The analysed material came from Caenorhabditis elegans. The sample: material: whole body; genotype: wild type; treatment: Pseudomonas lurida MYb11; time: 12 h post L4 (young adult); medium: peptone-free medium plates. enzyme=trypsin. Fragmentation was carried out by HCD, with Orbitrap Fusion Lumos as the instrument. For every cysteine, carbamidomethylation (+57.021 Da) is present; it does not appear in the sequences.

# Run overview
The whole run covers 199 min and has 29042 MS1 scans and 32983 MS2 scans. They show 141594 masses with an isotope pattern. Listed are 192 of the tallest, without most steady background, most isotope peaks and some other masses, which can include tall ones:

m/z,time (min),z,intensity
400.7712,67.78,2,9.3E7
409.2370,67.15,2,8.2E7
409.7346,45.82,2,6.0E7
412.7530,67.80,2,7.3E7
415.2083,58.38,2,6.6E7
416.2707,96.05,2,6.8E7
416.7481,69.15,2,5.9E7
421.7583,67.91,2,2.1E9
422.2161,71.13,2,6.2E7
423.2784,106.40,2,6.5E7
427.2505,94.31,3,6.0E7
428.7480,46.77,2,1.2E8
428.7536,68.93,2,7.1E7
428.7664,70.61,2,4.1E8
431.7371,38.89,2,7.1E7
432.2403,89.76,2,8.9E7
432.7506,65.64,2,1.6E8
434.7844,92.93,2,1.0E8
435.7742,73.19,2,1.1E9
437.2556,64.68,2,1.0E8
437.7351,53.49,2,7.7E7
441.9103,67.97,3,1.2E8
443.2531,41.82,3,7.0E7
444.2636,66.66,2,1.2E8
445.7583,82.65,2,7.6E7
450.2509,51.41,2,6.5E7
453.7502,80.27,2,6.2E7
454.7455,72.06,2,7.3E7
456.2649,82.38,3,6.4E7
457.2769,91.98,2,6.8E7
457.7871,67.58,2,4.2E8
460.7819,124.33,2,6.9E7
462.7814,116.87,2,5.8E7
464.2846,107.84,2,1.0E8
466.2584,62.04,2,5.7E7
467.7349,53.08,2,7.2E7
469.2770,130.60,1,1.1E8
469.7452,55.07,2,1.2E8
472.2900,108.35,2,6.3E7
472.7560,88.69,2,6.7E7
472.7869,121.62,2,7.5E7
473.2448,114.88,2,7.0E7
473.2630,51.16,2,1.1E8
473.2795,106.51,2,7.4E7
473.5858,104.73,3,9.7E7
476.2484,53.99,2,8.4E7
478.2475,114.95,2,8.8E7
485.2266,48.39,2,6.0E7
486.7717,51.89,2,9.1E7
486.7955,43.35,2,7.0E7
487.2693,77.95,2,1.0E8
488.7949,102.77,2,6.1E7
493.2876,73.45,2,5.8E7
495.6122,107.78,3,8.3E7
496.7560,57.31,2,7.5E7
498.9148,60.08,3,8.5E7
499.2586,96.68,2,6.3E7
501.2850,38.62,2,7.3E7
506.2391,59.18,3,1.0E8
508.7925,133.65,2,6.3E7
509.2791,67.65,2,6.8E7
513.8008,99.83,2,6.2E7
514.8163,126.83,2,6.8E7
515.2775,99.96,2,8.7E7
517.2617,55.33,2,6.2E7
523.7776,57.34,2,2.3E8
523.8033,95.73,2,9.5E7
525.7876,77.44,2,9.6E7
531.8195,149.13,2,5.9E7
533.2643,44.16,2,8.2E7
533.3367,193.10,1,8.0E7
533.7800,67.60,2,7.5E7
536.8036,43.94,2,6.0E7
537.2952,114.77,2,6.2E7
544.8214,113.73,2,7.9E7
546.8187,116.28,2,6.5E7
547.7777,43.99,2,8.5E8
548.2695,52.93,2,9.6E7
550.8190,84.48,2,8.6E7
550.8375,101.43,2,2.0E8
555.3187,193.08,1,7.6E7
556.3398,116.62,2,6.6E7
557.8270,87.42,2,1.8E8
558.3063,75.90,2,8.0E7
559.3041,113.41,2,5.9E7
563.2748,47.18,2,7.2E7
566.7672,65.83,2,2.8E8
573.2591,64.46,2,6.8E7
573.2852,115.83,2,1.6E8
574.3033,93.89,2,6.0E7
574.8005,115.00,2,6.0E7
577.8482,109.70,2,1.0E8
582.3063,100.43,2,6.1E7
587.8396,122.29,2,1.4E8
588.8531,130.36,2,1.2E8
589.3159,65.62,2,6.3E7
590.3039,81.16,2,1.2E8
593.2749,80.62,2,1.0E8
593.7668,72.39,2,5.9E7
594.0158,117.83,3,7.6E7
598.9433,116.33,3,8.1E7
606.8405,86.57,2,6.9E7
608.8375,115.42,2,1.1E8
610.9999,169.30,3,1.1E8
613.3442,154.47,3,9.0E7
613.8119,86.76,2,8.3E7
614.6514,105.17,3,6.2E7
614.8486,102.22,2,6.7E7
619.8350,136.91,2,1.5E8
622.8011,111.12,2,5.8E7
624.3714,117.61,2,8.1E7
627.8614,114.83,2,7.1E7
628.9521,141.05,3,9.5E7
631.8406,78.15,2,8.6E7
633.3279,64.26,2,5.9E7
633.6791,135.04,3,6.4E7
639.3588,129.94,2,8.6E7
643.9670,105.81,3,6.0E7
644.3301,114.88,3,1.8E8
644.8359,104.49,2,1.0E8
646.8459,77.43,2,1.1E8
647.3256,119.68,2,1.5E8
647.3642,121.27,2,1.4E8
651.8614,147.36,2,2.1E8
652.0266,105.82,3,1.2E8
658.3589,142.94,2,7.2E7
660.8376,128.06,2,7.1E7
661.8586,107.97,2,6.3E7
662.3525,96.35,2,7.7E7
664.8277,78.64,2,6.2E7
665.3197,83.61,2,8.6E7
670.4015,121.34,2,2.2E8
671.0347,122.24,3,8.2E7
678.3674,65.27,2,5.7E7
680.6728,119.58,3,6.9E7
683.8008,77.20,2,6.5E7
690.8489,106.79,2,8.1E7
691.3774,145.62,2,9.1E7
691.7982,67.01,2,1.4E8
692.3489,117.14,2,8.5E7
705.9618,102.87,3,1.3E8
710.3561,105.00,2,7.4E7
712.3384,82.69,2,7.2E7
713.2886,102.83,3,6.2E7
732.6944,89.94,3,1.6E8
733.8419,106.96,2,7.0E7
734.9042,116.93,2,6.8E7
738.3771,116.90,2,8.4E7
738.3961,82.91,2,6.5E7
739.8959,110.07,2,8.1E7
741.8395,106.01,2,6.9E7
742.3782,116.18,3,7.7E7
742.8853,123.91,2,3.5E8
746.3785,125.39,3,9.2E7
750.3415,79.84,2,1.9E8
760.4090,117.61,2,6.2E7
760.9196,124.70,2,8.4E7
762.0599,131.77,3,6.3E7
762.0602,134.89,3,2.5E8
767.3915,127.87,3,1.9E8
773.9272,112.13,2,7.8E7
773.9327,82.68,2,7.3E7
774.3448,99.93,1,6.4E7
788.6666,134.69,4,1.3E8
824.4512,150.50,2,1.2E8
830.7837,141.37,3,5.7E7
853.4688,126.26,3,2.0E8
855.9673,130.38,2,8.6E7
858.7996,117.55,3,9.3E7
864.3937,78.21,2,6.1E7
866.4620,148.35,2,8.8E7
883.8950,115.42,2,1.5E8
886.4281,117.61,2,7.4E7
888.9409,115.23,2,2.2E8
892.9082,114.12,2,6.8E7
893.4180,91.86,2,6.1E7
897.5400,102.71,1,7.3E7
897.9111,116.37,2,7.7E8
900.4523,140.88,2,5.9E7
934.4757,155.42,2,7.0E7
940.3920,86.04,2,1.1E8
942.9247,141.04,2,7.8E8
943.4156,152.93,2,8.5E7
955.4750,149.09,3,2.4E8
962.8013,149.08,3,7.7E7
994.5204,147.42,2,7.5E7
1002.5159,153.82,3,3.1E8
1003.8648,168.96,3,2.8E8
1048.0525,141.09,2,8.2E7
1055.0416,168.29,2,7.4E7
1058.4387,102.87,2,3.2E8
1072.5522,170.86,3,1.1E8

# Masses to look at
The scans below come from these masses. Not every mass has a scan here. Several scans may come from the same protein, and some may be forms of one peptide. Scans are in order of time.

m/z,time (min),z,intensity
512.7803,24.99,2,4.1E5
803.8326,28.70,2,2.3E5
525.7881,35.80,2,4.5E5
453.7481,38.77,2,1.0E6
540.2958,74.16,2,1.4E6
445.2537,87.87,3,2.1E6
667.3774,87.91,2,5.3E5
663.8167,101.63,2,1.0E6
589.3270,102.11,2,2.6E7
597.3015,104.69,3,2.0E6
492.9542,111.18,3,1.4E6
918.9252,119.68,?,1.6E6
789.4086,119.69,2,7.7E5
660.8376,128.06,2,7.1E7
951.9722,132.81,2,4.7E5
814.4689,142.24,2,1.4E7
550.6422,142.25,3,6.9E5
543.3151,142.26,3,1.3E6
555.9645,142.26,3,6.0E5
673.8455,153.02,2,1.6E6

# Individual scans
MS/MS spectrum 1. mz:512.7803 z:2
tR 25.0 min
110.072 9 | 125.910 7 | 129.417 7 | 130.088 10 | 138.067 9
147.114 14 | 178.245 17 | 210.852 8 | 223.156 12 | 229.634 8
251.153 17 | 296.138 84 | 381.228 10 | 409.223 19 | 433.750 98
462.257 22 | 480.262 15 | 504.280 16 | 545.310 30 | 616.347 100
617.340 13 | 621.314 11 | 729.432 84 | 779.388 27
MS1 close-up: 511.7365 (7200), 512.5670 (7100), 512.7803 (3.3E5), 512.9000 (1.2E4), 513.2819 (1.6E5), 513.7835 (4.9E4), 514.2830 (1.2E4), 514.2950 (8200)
Candidate peptides:
1. TGHLAANNVK (99%)
Fragment assignments: 147.114 = y1; 545.310 = y5; 616.347 = y6; 729.432 = y7; 433.750 = y8++; 462.257 = y9++; 296.138 = b3; 409.223 = b4; 480.262 = b5; 779.388 = b8; 130.088 = y1-NH3; 381.228 = a4; 223.156 = int HL-CO; 251.153 = int HL; 110.072 = H immonium

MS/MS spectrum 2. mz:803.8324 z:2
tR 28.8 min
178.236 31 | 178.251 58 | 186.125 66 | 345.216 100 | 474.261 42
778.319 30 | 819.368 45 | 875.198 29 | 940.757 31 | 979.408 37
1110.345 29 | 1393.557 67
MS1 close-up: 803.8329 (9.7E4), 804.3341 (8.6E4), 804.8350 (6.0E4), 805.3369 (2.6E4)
Candidate peptides:
1. NVGNDQCNCAEPTK (90%)
Fragment assignments: 345.216 = y3; 474.261 = y4; 819.368 = y7; 979.408 = y8; 1393.557 = y12; 186.125 = a2

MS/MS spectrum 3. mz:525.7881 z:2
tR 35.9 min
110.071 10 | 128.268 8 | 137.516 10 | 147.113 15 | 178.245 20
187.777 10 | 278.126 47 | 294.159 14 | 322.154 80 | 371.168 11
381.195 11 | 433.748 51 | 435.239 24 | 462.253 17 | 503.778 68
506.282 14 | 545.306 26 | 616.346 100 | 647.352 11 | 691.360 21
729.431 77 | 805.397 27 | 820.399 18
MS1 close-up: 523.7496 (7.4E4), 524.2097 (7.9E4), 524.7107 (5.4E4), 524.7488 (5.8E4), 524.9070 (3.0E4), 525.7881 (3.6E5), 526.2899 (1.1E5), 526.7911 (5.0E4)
Compared with scan 1, the neutral mass is about 26.02 Da heavier. The peaks in common include scan 1's y1, y5, y6, y7, y8++ and y9++. Shifted by that mass: scan 1's b3 to 322.154, b4 to 435.239, b5 to 506.282, b8 to 805.397.
Candidate peptides:
1. (+26.02)-TGHLAANNVK (90%)
Fragment assignments: 147.113 = y1; 545.306 = y5; 616.346 = y6; 729.431 = y7; 433.748 = y8++; 462.253 = y9++; 322.154 = b3; 435.239 = b4; 506.282 = b5; 691.360 = b7; 805.397 = b8; 294.159 = a3; 371.168 = int AANN; 110.071 = H immonium

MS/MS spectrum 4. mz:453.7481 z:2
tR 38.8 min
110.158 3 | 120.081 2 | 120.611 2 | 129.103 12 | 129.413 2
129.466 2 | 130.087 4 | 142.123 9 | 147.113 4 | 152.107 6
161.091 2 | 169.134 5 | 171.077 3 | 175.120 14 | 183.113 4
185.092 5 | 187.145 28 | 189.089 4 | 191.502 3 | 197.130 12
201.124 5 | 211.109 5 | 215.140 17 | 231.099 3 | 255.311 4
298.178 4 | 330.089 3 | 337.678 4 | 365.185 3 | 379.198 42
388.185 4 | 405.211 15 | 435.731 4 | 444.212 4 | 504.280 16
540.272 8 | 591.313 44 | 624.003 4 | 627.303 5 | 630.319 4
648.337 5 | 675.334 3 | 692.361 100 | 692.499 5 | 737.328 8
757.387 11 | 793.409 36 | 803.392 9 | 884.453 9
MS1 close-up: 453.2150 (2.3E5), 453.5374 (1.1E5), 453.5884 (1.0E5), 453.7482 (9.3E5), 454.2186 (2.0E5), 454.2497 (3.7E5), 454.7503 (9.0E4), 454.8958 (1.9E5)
Candidate peptides:
1. LTTSVTER (99%)
Fragment assignments: 175.120 = y1; 405.211 = y3; 504.280 = y4; 591.313 = y5; 692.361 = y6; 793.409 = y7; 215.140 = b2; 388.185 = y3-NH3; 675.334 = y6-NH3; 337.678 = y6-H2O++; 197.130 = b2-H2O; 298.178 = b3-H2O; 187.145 = a2; 161.091 = int TS-CO; 171.077 = int TS-H2O; 183.113 = int VT-H2O; 189.089 = int TS; 201.124 = int VT; 231.099 = int TE

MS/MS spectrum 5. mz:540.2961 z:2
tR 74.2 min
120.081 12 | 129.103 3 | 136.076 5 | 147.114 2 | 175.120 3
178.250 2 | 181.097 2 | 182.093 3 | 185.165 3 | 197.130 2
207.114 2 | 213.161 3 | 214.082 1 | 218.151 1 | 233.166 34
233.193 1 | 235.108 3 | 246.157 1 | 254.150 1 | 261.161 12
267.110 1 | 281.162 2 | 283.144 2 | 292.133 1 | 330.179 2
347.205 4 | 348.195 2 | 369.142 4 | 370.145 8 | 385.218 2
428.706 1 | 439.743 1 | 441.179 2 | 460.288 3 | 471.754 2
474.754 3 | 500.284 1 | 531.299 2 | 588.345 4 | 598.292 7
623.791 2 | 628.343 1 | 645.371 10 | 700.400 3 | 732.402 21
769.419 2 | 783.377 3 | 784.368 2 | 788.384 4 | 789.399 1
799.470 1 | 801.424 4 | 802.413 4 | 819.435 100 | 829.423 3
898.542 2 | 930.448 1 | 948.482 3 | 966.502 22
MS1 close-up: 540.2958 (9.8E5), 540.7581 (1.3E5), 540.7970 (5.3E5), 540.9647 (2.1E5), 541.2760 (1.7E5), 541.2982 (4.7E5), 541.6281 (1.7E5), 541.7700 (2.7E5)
Candidate peptides:
1. IFSSGQLTAR (99%)
Fragment assignments: 175.120 = y1; 246.157 = y2; 347.205 = y3; 460.288 = y4; 588.345 = y5; 645.371 = y6; 732.402 = y7; 819.435 = y8; 966.502 = y9; 261.161 = b2; 348.195 = b3; 628.343 = y6-NH3; 801.424 = y8-H2O; 802.413 = y8-NH3; 474.754 = y9-H2O++; 330.179 = b3-H2O; 233.166 = a2; 531.299 = precursor-H2O++; 207.114 = int FS-CO; 235.108 = int FS; 120.081 = F immonium

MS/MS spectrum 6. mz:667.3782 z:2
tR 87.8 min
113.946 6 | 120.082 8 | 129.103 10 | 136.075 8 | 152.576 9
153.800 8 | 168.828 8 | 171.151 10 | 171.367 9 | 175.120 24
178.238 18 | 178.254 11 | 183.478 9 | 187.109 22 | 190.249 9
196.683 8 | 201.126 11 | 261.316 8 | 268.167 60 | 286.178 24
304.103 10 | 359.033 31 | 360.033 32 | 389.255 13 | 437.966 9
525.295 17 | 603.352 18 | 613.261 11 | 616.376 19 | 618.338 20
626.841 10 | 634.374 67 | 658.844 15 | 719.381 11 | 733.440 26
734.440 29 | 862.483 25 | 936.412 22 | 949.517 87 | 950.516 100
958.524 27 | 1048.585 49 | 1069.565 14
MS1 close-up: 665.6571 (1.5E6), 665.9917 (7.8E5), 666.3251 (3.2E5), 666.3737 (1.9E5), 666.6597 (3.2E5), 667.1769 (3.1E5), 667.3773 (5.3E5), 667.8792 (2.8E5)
Candidate peptides:
1. VSVVSEVPFSKR (99%)
Fragment assignments: 175.120 = y1; 634.374 = y5; 733.440 = y6; 862.483 = y7; 949.517 = y8; 1048.585 = y9; 187.109 = b2; 286.178 = b3; 268.167 = b3-H2O; 120.082 = F immonium; 950.516 = y8 isotope

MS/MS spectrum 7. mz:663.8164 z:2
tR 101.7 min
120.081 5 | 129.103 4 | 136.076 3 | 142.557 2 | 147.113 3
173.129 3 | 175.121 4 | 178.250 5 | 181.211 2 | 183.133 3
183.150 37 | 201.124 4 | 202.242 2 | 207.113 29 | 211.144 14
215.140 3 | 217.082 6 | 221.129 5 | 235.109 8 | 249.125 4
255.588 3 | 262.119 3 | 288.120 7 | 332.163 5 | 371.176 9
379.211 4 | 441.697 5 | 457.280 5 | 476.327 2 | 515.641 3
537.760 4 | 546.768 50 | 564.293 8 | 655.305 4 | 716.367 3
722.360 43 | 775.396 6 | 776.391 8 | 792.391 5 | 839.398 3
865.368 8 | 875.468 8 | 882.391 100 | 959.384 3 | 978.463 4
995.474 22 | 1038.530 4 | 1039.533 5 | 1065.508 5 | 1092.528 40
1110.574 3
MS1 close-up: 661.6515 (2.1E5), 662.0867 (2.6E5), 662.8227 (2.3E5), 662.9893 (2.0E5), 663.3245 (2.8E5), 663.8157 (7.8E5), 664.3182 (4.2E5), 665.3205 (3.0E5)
Candidate peptides:
1. SFPICGTGQFGR (99%)
Fragment assignments: 175.121 = y1; 379.211 = y3; 564.293 = y5; 722.360 = y7; 882.391 = y8; 441.697 = y8++; 995.474 = y9; 1092.528 = y10; 546.768 = y10++; 235.109 = b2; 332.163 = b3; 865.368 = y8-NH3; 537.760 = y10-H2O++; 207.113 = a2; 655.305 = precursor-NH3++; 183.150 = int PI-CO; 211.144 = int PI; 371.176 = int PIC; 120.081 = F immonium

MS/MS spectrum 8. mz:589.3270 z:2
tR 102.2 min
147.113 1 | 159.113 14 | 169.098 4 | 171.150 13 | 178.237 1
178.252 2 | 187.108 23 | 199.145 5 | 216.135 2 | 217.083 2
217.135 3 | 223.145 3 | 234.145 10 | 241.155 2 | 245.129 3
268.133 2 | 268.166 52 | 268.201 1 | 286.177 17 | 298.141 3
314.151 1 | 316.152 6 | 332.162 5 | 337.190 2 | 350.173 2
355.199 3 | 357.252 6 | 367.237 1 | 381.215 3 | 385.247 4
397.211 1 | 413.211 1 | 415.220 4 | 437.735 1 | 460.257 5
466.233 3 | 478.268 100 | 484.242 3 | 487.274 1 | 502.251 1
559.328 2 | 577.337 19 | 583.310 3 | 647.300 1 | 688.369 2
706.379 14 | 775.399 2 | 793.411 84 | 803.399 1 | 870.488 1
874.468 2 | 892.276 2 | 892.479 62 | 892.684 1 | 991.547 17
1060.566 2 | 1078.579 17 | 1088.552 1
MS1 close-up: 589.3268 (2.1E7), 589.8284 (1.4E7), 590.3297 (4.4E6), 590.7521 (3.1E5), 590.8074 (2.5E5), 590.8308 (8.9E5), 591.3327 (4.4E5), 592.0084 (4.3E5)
Compared with scan 6, the neutral mass is about 156.10 Da lighter. Shared peaks include that scan's b2 and b3. Shifted by that mass: scan 6's y5 to 478.268 (y4 here), y6 to 577.337 (y5 here), y7 to 706.379 (y6 here), y8 to 793.411 (y7 here), y9 to 892.479 (y8 here).
Candidate peptides:
1. VSVVSEVPFSK (99%)
Fragment assignments: 147.113 = y1; 234.145 = y2; 381.215 = y3; 478.268 = y4; 577.337 = y5; 706.379 = y6; 793.411 = y7; 397.211 = y7++; 892.479 = y8; 991.547 = y9; 1078.579 = y10; 187.108 = b2; 286.177 = b3; 385.247 = b4; 216.135 = y2-H2O; 460.257 = y4-H2O; 559.328 = y5-H2O; 688.369 = y6-H2O; 775.399 = y7-H2O; 874.468 = y8-H2O; 437.735 = y8-H2O++; 487.274 = y9-H2O++; 1060.566 = y10-H2O; 169.098 = b2-H2O; 268.166 = b3-H2O; 367.237 = b4-H2O; 583.310 = b6-H2O; 159.113 = a2; 357.252 = a4; 171.150 = int VV-CO; 199.145 = int VV; 217.083 = int SE; 217.135 = int PF-CO; 245.129 = int PF; 298.141 = int VSE-H2O; 314.151 = int PFS-H2O; 316.152 = int VSE; 332.162 = int PFS; 415.220 = int VVSE

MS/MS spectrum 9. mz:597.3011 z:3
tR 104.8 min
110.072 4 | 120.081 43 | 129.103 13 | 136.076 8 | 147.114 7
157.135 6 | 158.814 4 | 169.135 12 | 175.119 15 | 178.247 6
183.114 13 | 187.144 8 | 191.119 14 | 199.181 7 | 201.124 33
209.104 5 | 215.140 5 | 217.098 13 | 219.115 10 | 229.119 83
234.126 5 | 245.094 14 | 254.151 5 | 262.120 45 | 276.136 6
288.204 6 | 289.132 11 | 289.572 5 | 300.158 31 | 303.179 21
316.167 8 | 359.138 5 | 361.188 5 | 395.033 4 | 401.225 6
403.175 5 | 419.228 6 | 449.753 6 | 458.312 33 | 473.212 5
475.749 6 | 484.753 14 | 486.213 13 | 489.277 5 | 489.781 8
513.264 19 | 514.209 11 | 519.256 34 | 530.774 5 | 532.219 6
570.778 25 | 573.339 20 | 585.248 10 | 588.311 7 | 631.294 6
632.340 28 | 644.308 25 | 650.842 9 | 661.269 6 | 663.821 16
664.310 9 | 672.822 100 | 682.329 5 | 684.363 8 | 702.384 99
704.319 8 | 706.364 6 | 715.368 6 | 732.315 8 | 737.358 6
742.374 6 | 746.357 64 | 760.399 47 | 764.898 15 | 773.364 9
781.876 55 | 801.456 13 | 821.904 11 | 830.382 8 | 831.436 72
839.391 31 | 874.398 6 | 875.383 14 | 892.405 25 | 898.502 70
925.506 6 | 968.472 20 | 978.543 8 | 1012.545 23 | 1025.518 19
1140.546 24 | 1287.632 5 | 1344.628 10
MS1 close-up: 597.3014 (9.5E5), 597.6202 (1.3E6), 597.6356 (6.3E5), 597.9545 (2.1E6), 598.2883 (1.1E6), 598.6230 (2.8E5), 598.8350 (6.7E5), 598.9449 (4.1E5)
Candidate peptides:
1. FNVECKNPVEDGILR (99%)
Fragment assignments: 175.119 = y1; 288.204 = y2; 458.312 = y4; 573.339 = y5; 702.384 = y6; 801.456 = y7; 401.225 = y7++; 898.502 = y8; 449.753 = y8++; 1012.545 = y9; 650.842 = y11++; 715.368 = y12++; 764.898 = y13++; 262.120 = b2; 361.188 = b3; 892.405 = b7; 684.363 = y6-H2O; 706.364 = y12-H2O++; 245.094 = b2-NH3; 473.212 = b4-NH3; 874.398 = b7-H2O; 875.383 = b7-NH3; 234.126 = a2; 403.175 = int CKN; 532.219 = int ECKN; 120.081 = F immonium
Likely interfering peptide: LDAFGFDGHAQISEQR (3+, m/z 597.62): 229.119 = b2; 300.158 = b3; 303.179 = y2; 519.256 = y4; 632.340 = y5; 760.399 = y6; 831.436 = y7; 1025.518 = y9; 1140.546 = y10

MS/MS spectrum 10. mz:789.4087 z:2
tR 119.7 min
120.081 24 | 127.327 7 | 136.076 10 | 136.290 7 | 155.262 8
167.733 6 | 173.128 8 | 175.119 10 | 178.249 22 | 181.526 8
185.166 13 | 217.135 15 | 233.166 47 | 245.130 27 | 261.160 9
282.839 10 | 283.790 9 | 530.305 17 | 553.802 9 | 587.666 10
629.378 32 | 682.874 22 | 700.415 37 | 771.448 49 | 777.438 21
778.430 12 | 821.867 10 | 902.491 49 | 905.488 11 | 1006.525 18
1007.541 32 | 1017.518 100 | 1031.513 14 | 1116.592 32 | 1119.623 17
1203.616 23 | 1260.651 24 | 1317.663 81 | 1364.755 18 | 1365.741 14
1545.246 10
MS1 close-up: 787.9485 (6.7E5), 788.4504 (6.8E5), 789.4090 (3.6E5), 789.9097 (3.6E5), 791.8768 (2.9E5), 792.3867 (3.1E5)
Candidate peptides:
1. LFGGSVDMAAVNIQR (99%)
Fragment assignments: 175.119 = y1; 530.305 = y4; 629.378 = y5; 700.415 = y6; 771.448 = y7; 902.491 = y8; 1017.518 = y9; 1116.592 = y10; 1203.616 = y11; 1260.651 = y12; 1317.663 = y13; 261.160 = b2; 233.166 = a2; 120.081 = F immonium

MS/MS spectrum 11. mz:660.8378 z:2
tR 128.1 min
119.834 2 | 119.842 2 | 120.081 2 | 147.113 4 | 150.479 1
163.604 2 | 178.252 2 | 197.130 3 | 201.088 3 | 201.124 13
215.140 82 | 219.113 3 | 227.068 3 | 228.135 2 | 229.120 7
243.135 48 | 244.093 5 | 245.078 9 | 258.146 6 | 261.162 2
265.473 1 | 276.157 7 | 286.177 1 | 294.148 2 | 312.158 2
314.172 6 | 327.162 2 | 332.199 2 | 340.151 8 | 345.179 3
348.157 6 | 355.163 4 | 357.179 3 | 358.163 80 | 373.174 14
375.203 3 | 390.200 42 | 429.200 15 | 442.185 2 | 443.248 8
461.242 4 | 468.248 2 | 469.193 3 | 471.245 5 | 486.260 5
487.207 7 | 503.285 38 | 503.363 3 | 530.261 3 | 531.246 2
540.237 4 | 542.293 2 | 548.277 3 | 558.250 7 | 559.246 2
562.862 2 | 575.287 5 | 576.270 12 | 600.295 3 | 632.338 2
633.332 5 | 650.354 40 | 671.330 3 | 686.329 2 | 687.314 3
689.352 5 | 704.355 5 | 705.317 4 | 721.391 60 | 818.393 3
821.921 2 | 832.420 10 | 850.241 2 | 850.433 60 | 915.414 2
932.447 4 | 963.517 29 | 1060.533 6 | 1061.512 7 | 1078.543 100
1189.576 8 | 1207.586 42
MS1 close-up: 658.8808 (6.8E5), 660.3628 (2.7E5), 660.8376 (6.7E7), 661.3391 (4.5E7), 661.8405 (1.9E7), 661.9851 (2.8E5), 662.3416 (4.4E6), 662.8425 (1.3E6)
Candidate peptides:
1. IEDLEAFLNEK (99%)
Fragment assignments: 147.113 = y1; 276.157 = y2; 390.200 = y3; 503.285 = y4; 650.354 = y5; 721.391 = y6; 850.433 = y7; 963.517 = y8; 1078.543 = y9; 1207.586 = y10; 243.135 = b2; 358.163 = b3; 471.245 = b4; 600.295 = b5; 671.330 = b6; 818.393 = b7; 258.146 = y2-H2O; 373.174 = y3-NH3; 486.260 = y4-NH3; 632.338 = y5-H2O; 633.332 = y5-NH3; 832.420 = y7-H2O; 1060.533 = y9-H2O; 1061.512 = y9-NH3; 1189.576 = y10-H2O; 340.151 = b3-H2O; 215.140 = a2; 443.248 = a4; 201.088 = int EA; 201.124 = int DL-CO; 219.113 = int AF; 227.068 = int ED-H2O; 228.135 = int LN; 229.120 = int DL; 244.093 = int NE; 245.078 = int ED; 261.162 = int FL; 314.172 = int LEA; 332.199 = int AFL; 348.157 = int EAF; 357.179 = int LNE; 375.203 = int FLN; 429.200 = int DLEA; 461.242 = int LEAF; 487.207 = int EDLE; 120.081 = F immonium

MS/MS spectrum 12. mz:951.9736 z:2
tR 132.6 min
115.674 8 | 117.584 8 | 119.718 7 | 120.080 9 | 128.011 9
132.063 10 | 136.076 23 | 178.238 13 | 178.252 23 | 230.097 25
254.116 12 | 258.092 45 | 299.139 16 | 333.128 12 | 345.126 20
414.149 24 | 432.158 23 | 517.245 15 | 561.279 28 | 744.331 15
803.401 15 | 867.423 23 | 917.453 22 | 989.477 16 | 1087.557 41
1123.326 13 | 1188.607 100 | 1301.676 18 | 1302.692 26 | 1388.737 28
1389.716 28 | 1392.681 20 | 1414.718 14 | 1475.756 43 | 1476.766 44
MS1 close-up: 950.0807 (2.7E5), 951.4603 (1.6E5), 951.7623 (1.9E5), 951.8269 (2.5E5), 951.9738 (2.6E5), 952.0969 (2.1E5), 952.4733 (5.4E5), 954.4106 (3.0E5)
Candidate peptides:
1. AVPCSSITGLNLEAWRE (99%)
Fragment assignments: 561.279 = y4; 803.401 = y6; 917.453 = y7; 1087.557 = y9; 1188.607 = y10; 1301.676 = y11; 1388.737 = y12; 1475.756 = y13; 345.126 = int PCS; 432.158 = int PCSS; 1476.766 = y13 isotope

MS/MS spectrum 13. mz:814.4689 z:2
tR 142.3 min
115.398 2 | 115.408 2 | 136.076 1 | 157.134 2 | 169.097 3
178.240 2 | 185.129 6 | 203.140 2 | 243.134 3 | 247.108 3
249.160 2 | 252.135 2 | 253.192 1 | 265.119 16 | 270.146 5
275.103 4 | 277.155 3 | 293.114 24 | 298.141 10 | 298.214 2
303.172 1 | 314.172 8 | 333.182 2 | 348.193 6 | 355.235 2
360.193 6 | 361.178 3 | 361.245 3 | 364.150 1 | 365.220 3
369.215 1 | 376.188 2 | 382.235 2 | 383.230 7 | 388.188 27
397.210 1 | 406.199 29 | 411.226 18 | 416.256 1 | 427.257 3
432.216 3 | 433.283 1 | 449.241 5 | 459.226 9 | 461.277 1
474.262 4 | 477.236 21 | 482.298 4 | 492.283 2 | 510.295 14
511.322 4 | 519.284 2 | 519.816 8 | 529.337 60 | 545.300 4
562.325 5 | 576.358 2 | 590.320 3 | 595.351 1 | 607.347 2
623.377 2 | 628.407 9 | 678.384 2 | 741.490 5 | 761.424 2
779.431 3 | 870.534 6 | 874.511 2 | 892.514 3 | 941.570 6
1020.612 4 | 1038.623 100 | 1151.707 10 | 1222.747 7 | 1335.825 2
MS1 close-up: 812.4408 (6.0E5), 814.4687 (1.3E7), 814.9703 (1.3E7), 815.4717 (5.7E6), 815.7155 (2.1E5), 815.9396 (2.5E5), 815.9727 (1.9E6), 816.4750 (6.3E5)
Candidate peptides:
1. EYLALPAEIVPATIK (99%)
Fragment assignments: 361.245 = y3; 529.337 = y5; 628.407 = y6; 741.490 = y7; 870.534 = y8; 941.570 = y9; 1038.623 = y10; 519.816 = y10++; 1151.707 = y11; 576.358 = y11++; 1222.747 = y12; 1335.825 = y13; 293.114 = b2; 406.199 = b3; 477.236 = b4; 590.320 = b5; 511.322 = y5-H2O; 427.257 = y8-NH3++; 1020.612 = y10-H2O; 275.103 = b2-H2O; 388.188 = b3-H2O; 459.226 = b4-H2O; 265.119 = a2; 449.241 = a4; 562.325 = a5; 157.134 = int LA-CO; 169.097 = int PA; 185.129 = int LA; 243.134 = int EI; 249.160 = int YL-CO; 252.135 = int PAT-H2O; 270.146 = int PAT; 277.155 = int YL; 298.141 = int PAE; 298.214 = int LAL; 314.172 = int AEI; 348.193 = int YLA; 369.215 = int VPAT; 383.230 = int PATI; 411.226 = int LPAE; 461.277 = int YLAL; 510.295 = int PAEIV; 607.347 = int PAEIVP; 136.076 = Y immonium

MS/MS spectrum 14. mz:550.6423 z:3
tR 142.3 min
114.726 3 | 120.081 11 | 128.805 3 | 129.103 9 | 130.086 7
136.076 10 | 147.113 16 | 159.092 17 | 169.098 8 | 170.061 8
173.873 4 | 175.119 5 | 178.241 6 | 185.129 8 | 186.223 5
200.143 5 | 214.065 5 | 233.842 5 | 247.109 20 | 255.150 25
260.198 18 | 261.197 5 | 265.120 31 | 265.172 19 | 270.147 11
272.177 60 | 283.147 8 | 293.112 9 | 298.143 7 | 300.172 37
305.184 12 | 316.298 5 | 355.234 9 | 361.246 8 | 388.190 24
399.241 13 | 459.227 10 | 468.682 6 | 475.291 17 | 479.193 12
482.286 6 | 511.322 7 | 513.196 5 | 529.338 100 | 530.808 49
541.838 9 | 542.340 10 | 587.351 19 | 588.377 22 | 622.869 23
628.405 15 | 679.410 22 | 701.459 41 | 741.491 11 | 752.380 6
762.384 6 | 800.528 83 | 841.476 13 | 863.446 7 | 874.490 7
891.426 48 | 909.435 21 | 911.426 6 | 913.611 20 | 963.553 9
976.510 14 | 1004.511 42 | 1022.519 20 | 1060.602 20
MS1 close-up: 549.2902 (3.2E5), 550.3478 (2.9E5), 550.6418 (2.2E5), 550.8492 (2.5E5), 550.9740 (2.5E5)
Compared with scan 13, the neutral mass is about 21.98 Da heavier. The peaks in common include scan 13's b2, y3, y5, y6 and y7. Shifted by that mass, divided by the ion's charge: scan 13's y9 to 963.553, y10 to 1060.602, y10++ to 530.808, y11++ to 587.351.
Candidate peptides:
1. EYLALPAEIVPATIK, carrying a sodium ion in place of a proton (+21.982 Da) at an undetermined site (90%)
Fragment assignments: 147.113 = y1; 260.198 = y2; 361.246 = y3; 529.338 = y5; 265.172 = y5++; 628.405 = y6; 741.491 = y7; 963.553 = y9; 482.286 = y9++; 1060.602 = y10; 530.808 = y10++; 587.351 = y11++; 622.869 = y12++; 679.410 = y13++; 293.112 = b2; 909.435 = b8; 1022.519 = b9; 129.103 = y1-H2O; 130.086 = y1-NH3; 511.322 = y5-H2O; 388.190 = b3-H2O; 459.227 = b4-H2O; 891.426 = b8-H2O; 1004.511 = b9-H2O; 265.120 = a2; 169.098 = int PA; 185.129 = int LA; 270.147 = int PAT; 136.076 = Y immonium

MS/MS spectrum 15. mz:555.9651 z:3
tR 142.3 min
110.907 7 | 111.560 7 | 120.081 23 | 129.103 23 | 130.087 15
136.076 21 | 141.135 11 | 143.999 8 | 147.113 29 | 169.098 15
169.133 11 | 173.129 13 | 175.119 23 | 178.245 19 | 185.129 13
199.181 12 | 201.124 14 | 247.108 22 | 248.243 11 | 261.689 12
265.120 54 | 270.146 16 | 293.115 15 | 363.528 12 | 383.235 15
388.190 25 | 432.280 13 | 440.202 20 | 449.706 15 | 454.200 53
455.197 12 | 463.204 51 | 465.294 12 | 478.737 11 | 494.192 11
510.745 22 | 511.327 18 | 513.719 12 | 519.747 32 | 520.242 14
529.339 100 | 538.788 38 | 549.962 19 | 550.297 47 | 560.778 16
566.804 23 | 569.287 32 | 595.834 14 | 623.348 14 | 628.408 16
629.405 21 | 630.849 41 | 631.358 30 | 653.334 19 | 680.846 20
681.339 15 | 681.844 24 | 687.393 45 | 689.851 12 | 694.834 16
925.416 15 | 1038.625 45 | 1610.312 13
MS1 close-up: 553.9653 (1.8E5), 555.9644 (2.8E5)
Against scan 13, this peptide measures about 37.95 Da heavier. The peaks in common include that scan's b2, y5 and y6. Moved by the same mass, divided by the ion's charge: scan 13's y10++ to 538.788.
Candidate peptides:
1. EYLALPAEIVPATIK, carrying a calcium ion in place of two protons (+37.947 Da) at an undetermined site (90%)
Fragment assignments: 147.113 = y1; 432.280 = y4; 529.339 = y5; 628.408 = y6; 538.788 = y10++; 630.849 = y12++; 687.393 = y13++; 293.115 = b2; 925.416 = b8; 129.103 = y1-H2O; 130.087 = y1-NH3; 511.327 = y5-H2O; 388.190 = b3-H2O; 265.120 = a2; 549.962 = precursor-H2O+++; 550.297 = precursor-NH3+++; 270.146 = int PAT; 136.076 = Y immonium

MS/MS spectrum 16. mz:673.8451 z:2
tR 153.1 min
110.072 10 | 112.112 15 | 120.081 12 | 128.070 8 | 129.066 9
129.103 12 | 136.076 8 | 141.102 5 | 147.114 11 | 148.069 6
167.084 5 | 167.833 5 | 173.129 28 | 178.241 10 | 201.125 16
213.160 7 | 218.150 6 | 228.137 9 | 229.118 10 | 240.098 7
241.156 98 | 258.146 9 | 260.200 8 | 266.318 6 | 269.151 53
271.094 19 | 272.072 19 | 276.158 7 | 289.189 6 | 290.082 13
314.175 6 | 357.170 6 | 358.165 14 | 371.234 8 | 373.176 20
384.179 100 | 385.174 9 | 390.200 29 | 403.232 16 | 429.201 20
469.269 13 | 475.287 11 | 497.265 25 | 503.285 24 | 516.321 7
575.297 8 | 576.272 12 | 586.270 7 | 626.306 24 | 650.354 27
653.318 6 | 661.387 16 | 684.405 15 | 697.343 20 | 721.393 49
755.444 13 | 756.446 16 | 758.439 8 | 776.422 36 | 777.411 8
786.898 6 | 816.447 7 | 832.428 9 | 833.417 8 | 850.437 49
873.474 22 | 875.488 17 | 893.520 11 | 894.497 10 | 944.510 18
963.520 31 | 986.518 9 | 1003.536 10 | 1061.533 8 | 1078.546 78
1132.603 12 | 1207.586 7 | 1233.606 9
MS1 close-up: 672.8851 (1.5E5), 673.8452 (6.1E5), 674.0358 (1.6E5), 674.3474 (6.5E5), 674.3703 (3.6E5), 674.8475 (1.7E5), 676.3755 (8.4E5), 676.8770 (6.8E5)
Relative to scan 11, the neutral mass is about 26.01 Da heavier. The peaks in common include that scan's y3, y4, y5, y6, y7, y8, y9 and y10. Shifted by that mass: scan 11's b2 to 269.151, b3 to 384.179, b4 to 497.265, b5 to 626.306, b6 to 697.343.
Candidate peptides:
1. (+26.02)-IEDLEAFLNEK (85%)
2. another sequence or form (15%)
Fragment assignments: 147.114 = y1; 276.158 = y2; 390.200 = y3; 503.285 = y4; 650.354 = y5; 721.393 = y6; 850.437 = y7; 963.520 = y8; 1078.546 = y9; 1207.586 = y10; 269.151 = b2; 384.179 = b3; 497.265 = b4; 626.306 = b5; 697.343 = b6; 129.103 = y1-H2O; 258.146 = y2-H2O; 373.176 = y3-NH3; 832.428 = y7-H2O; 833.417 = y7-NH3; 112.112 = a1; 241.156 = a2; 469.269 = a4; 201.125 = int DL-CO; 228.137 = int LN; 229.118 = int DL; 314.175 = int LEA; 358.165 = int EDL; 429.201 = int DLEA; 120.081 = F immonium

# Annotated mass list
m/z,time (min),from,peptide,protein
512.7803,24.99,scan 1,TGHLAANNVK,rpl-22
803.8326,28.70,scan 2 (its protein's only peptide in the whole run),NVGNDQCNCAEPTK,col-49 (rests on one peptide)
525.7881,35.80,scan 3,(+26.02)-TGHLAANNVK,rpl-22
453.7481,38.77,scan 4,LTTSVTER,skpo-1
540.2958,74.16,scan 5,IFSSGQLTAR,skpo-1
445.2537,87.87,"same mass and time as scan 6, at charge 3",VSVVSEVPFSKR,rpl-22
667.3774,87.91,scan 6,VSVVSEVPFSKR,rpl-22
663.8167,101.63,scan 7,SFPICGTGQFGR,skpo-1
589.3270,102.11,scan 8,VSVVSEVPFSK,rpl-22
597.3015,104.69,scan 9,FNVECKNPVEDGILR,rpl-22
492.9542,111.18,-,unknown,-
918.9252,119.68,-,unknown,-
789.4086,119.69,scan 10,LFGGSVDMAAVNIQR,skpo-1
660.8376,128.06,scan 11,IEDLEAFLNEK,rpl-22
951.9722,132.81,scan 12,AVPCSSITGLNLEAWRE,skpo-1
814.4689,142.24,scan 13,EYLALPAEIVPATIK,rps-10
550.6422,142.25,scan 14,"EYLALPAEIVPATIK plus a sodium ion in place of a proton (+21.982 Da), site not determined",rps-10
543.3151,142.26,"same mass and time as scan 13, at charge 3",EYLALPAEIVPATIK,rps-10
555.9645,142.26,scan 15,EYLALPAEIVPATIK with a calcium ion in place of two protons (+37.947 Da) (unlocalised),rps-10
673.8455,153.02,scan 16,(+26.02)-IEDLEAFLNEK,rpl-22

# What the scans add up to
- Scans 1, 3, 6, 8, 9, 11 and 16: 5 peptides of Large ribosomal subunit protein eL22 (rpl-22, P52819). These scans cover residues 23-48, 55-64 and 72-83 of its 130 residues.
- Scans 4, 5, 7, 10 and 12: 5 peptides of Peroxidase skpo-1 (skpo-1, Q20616). These scans cover residues 109-118, 262-273, 482-504 and 639-655 of its 655 residues.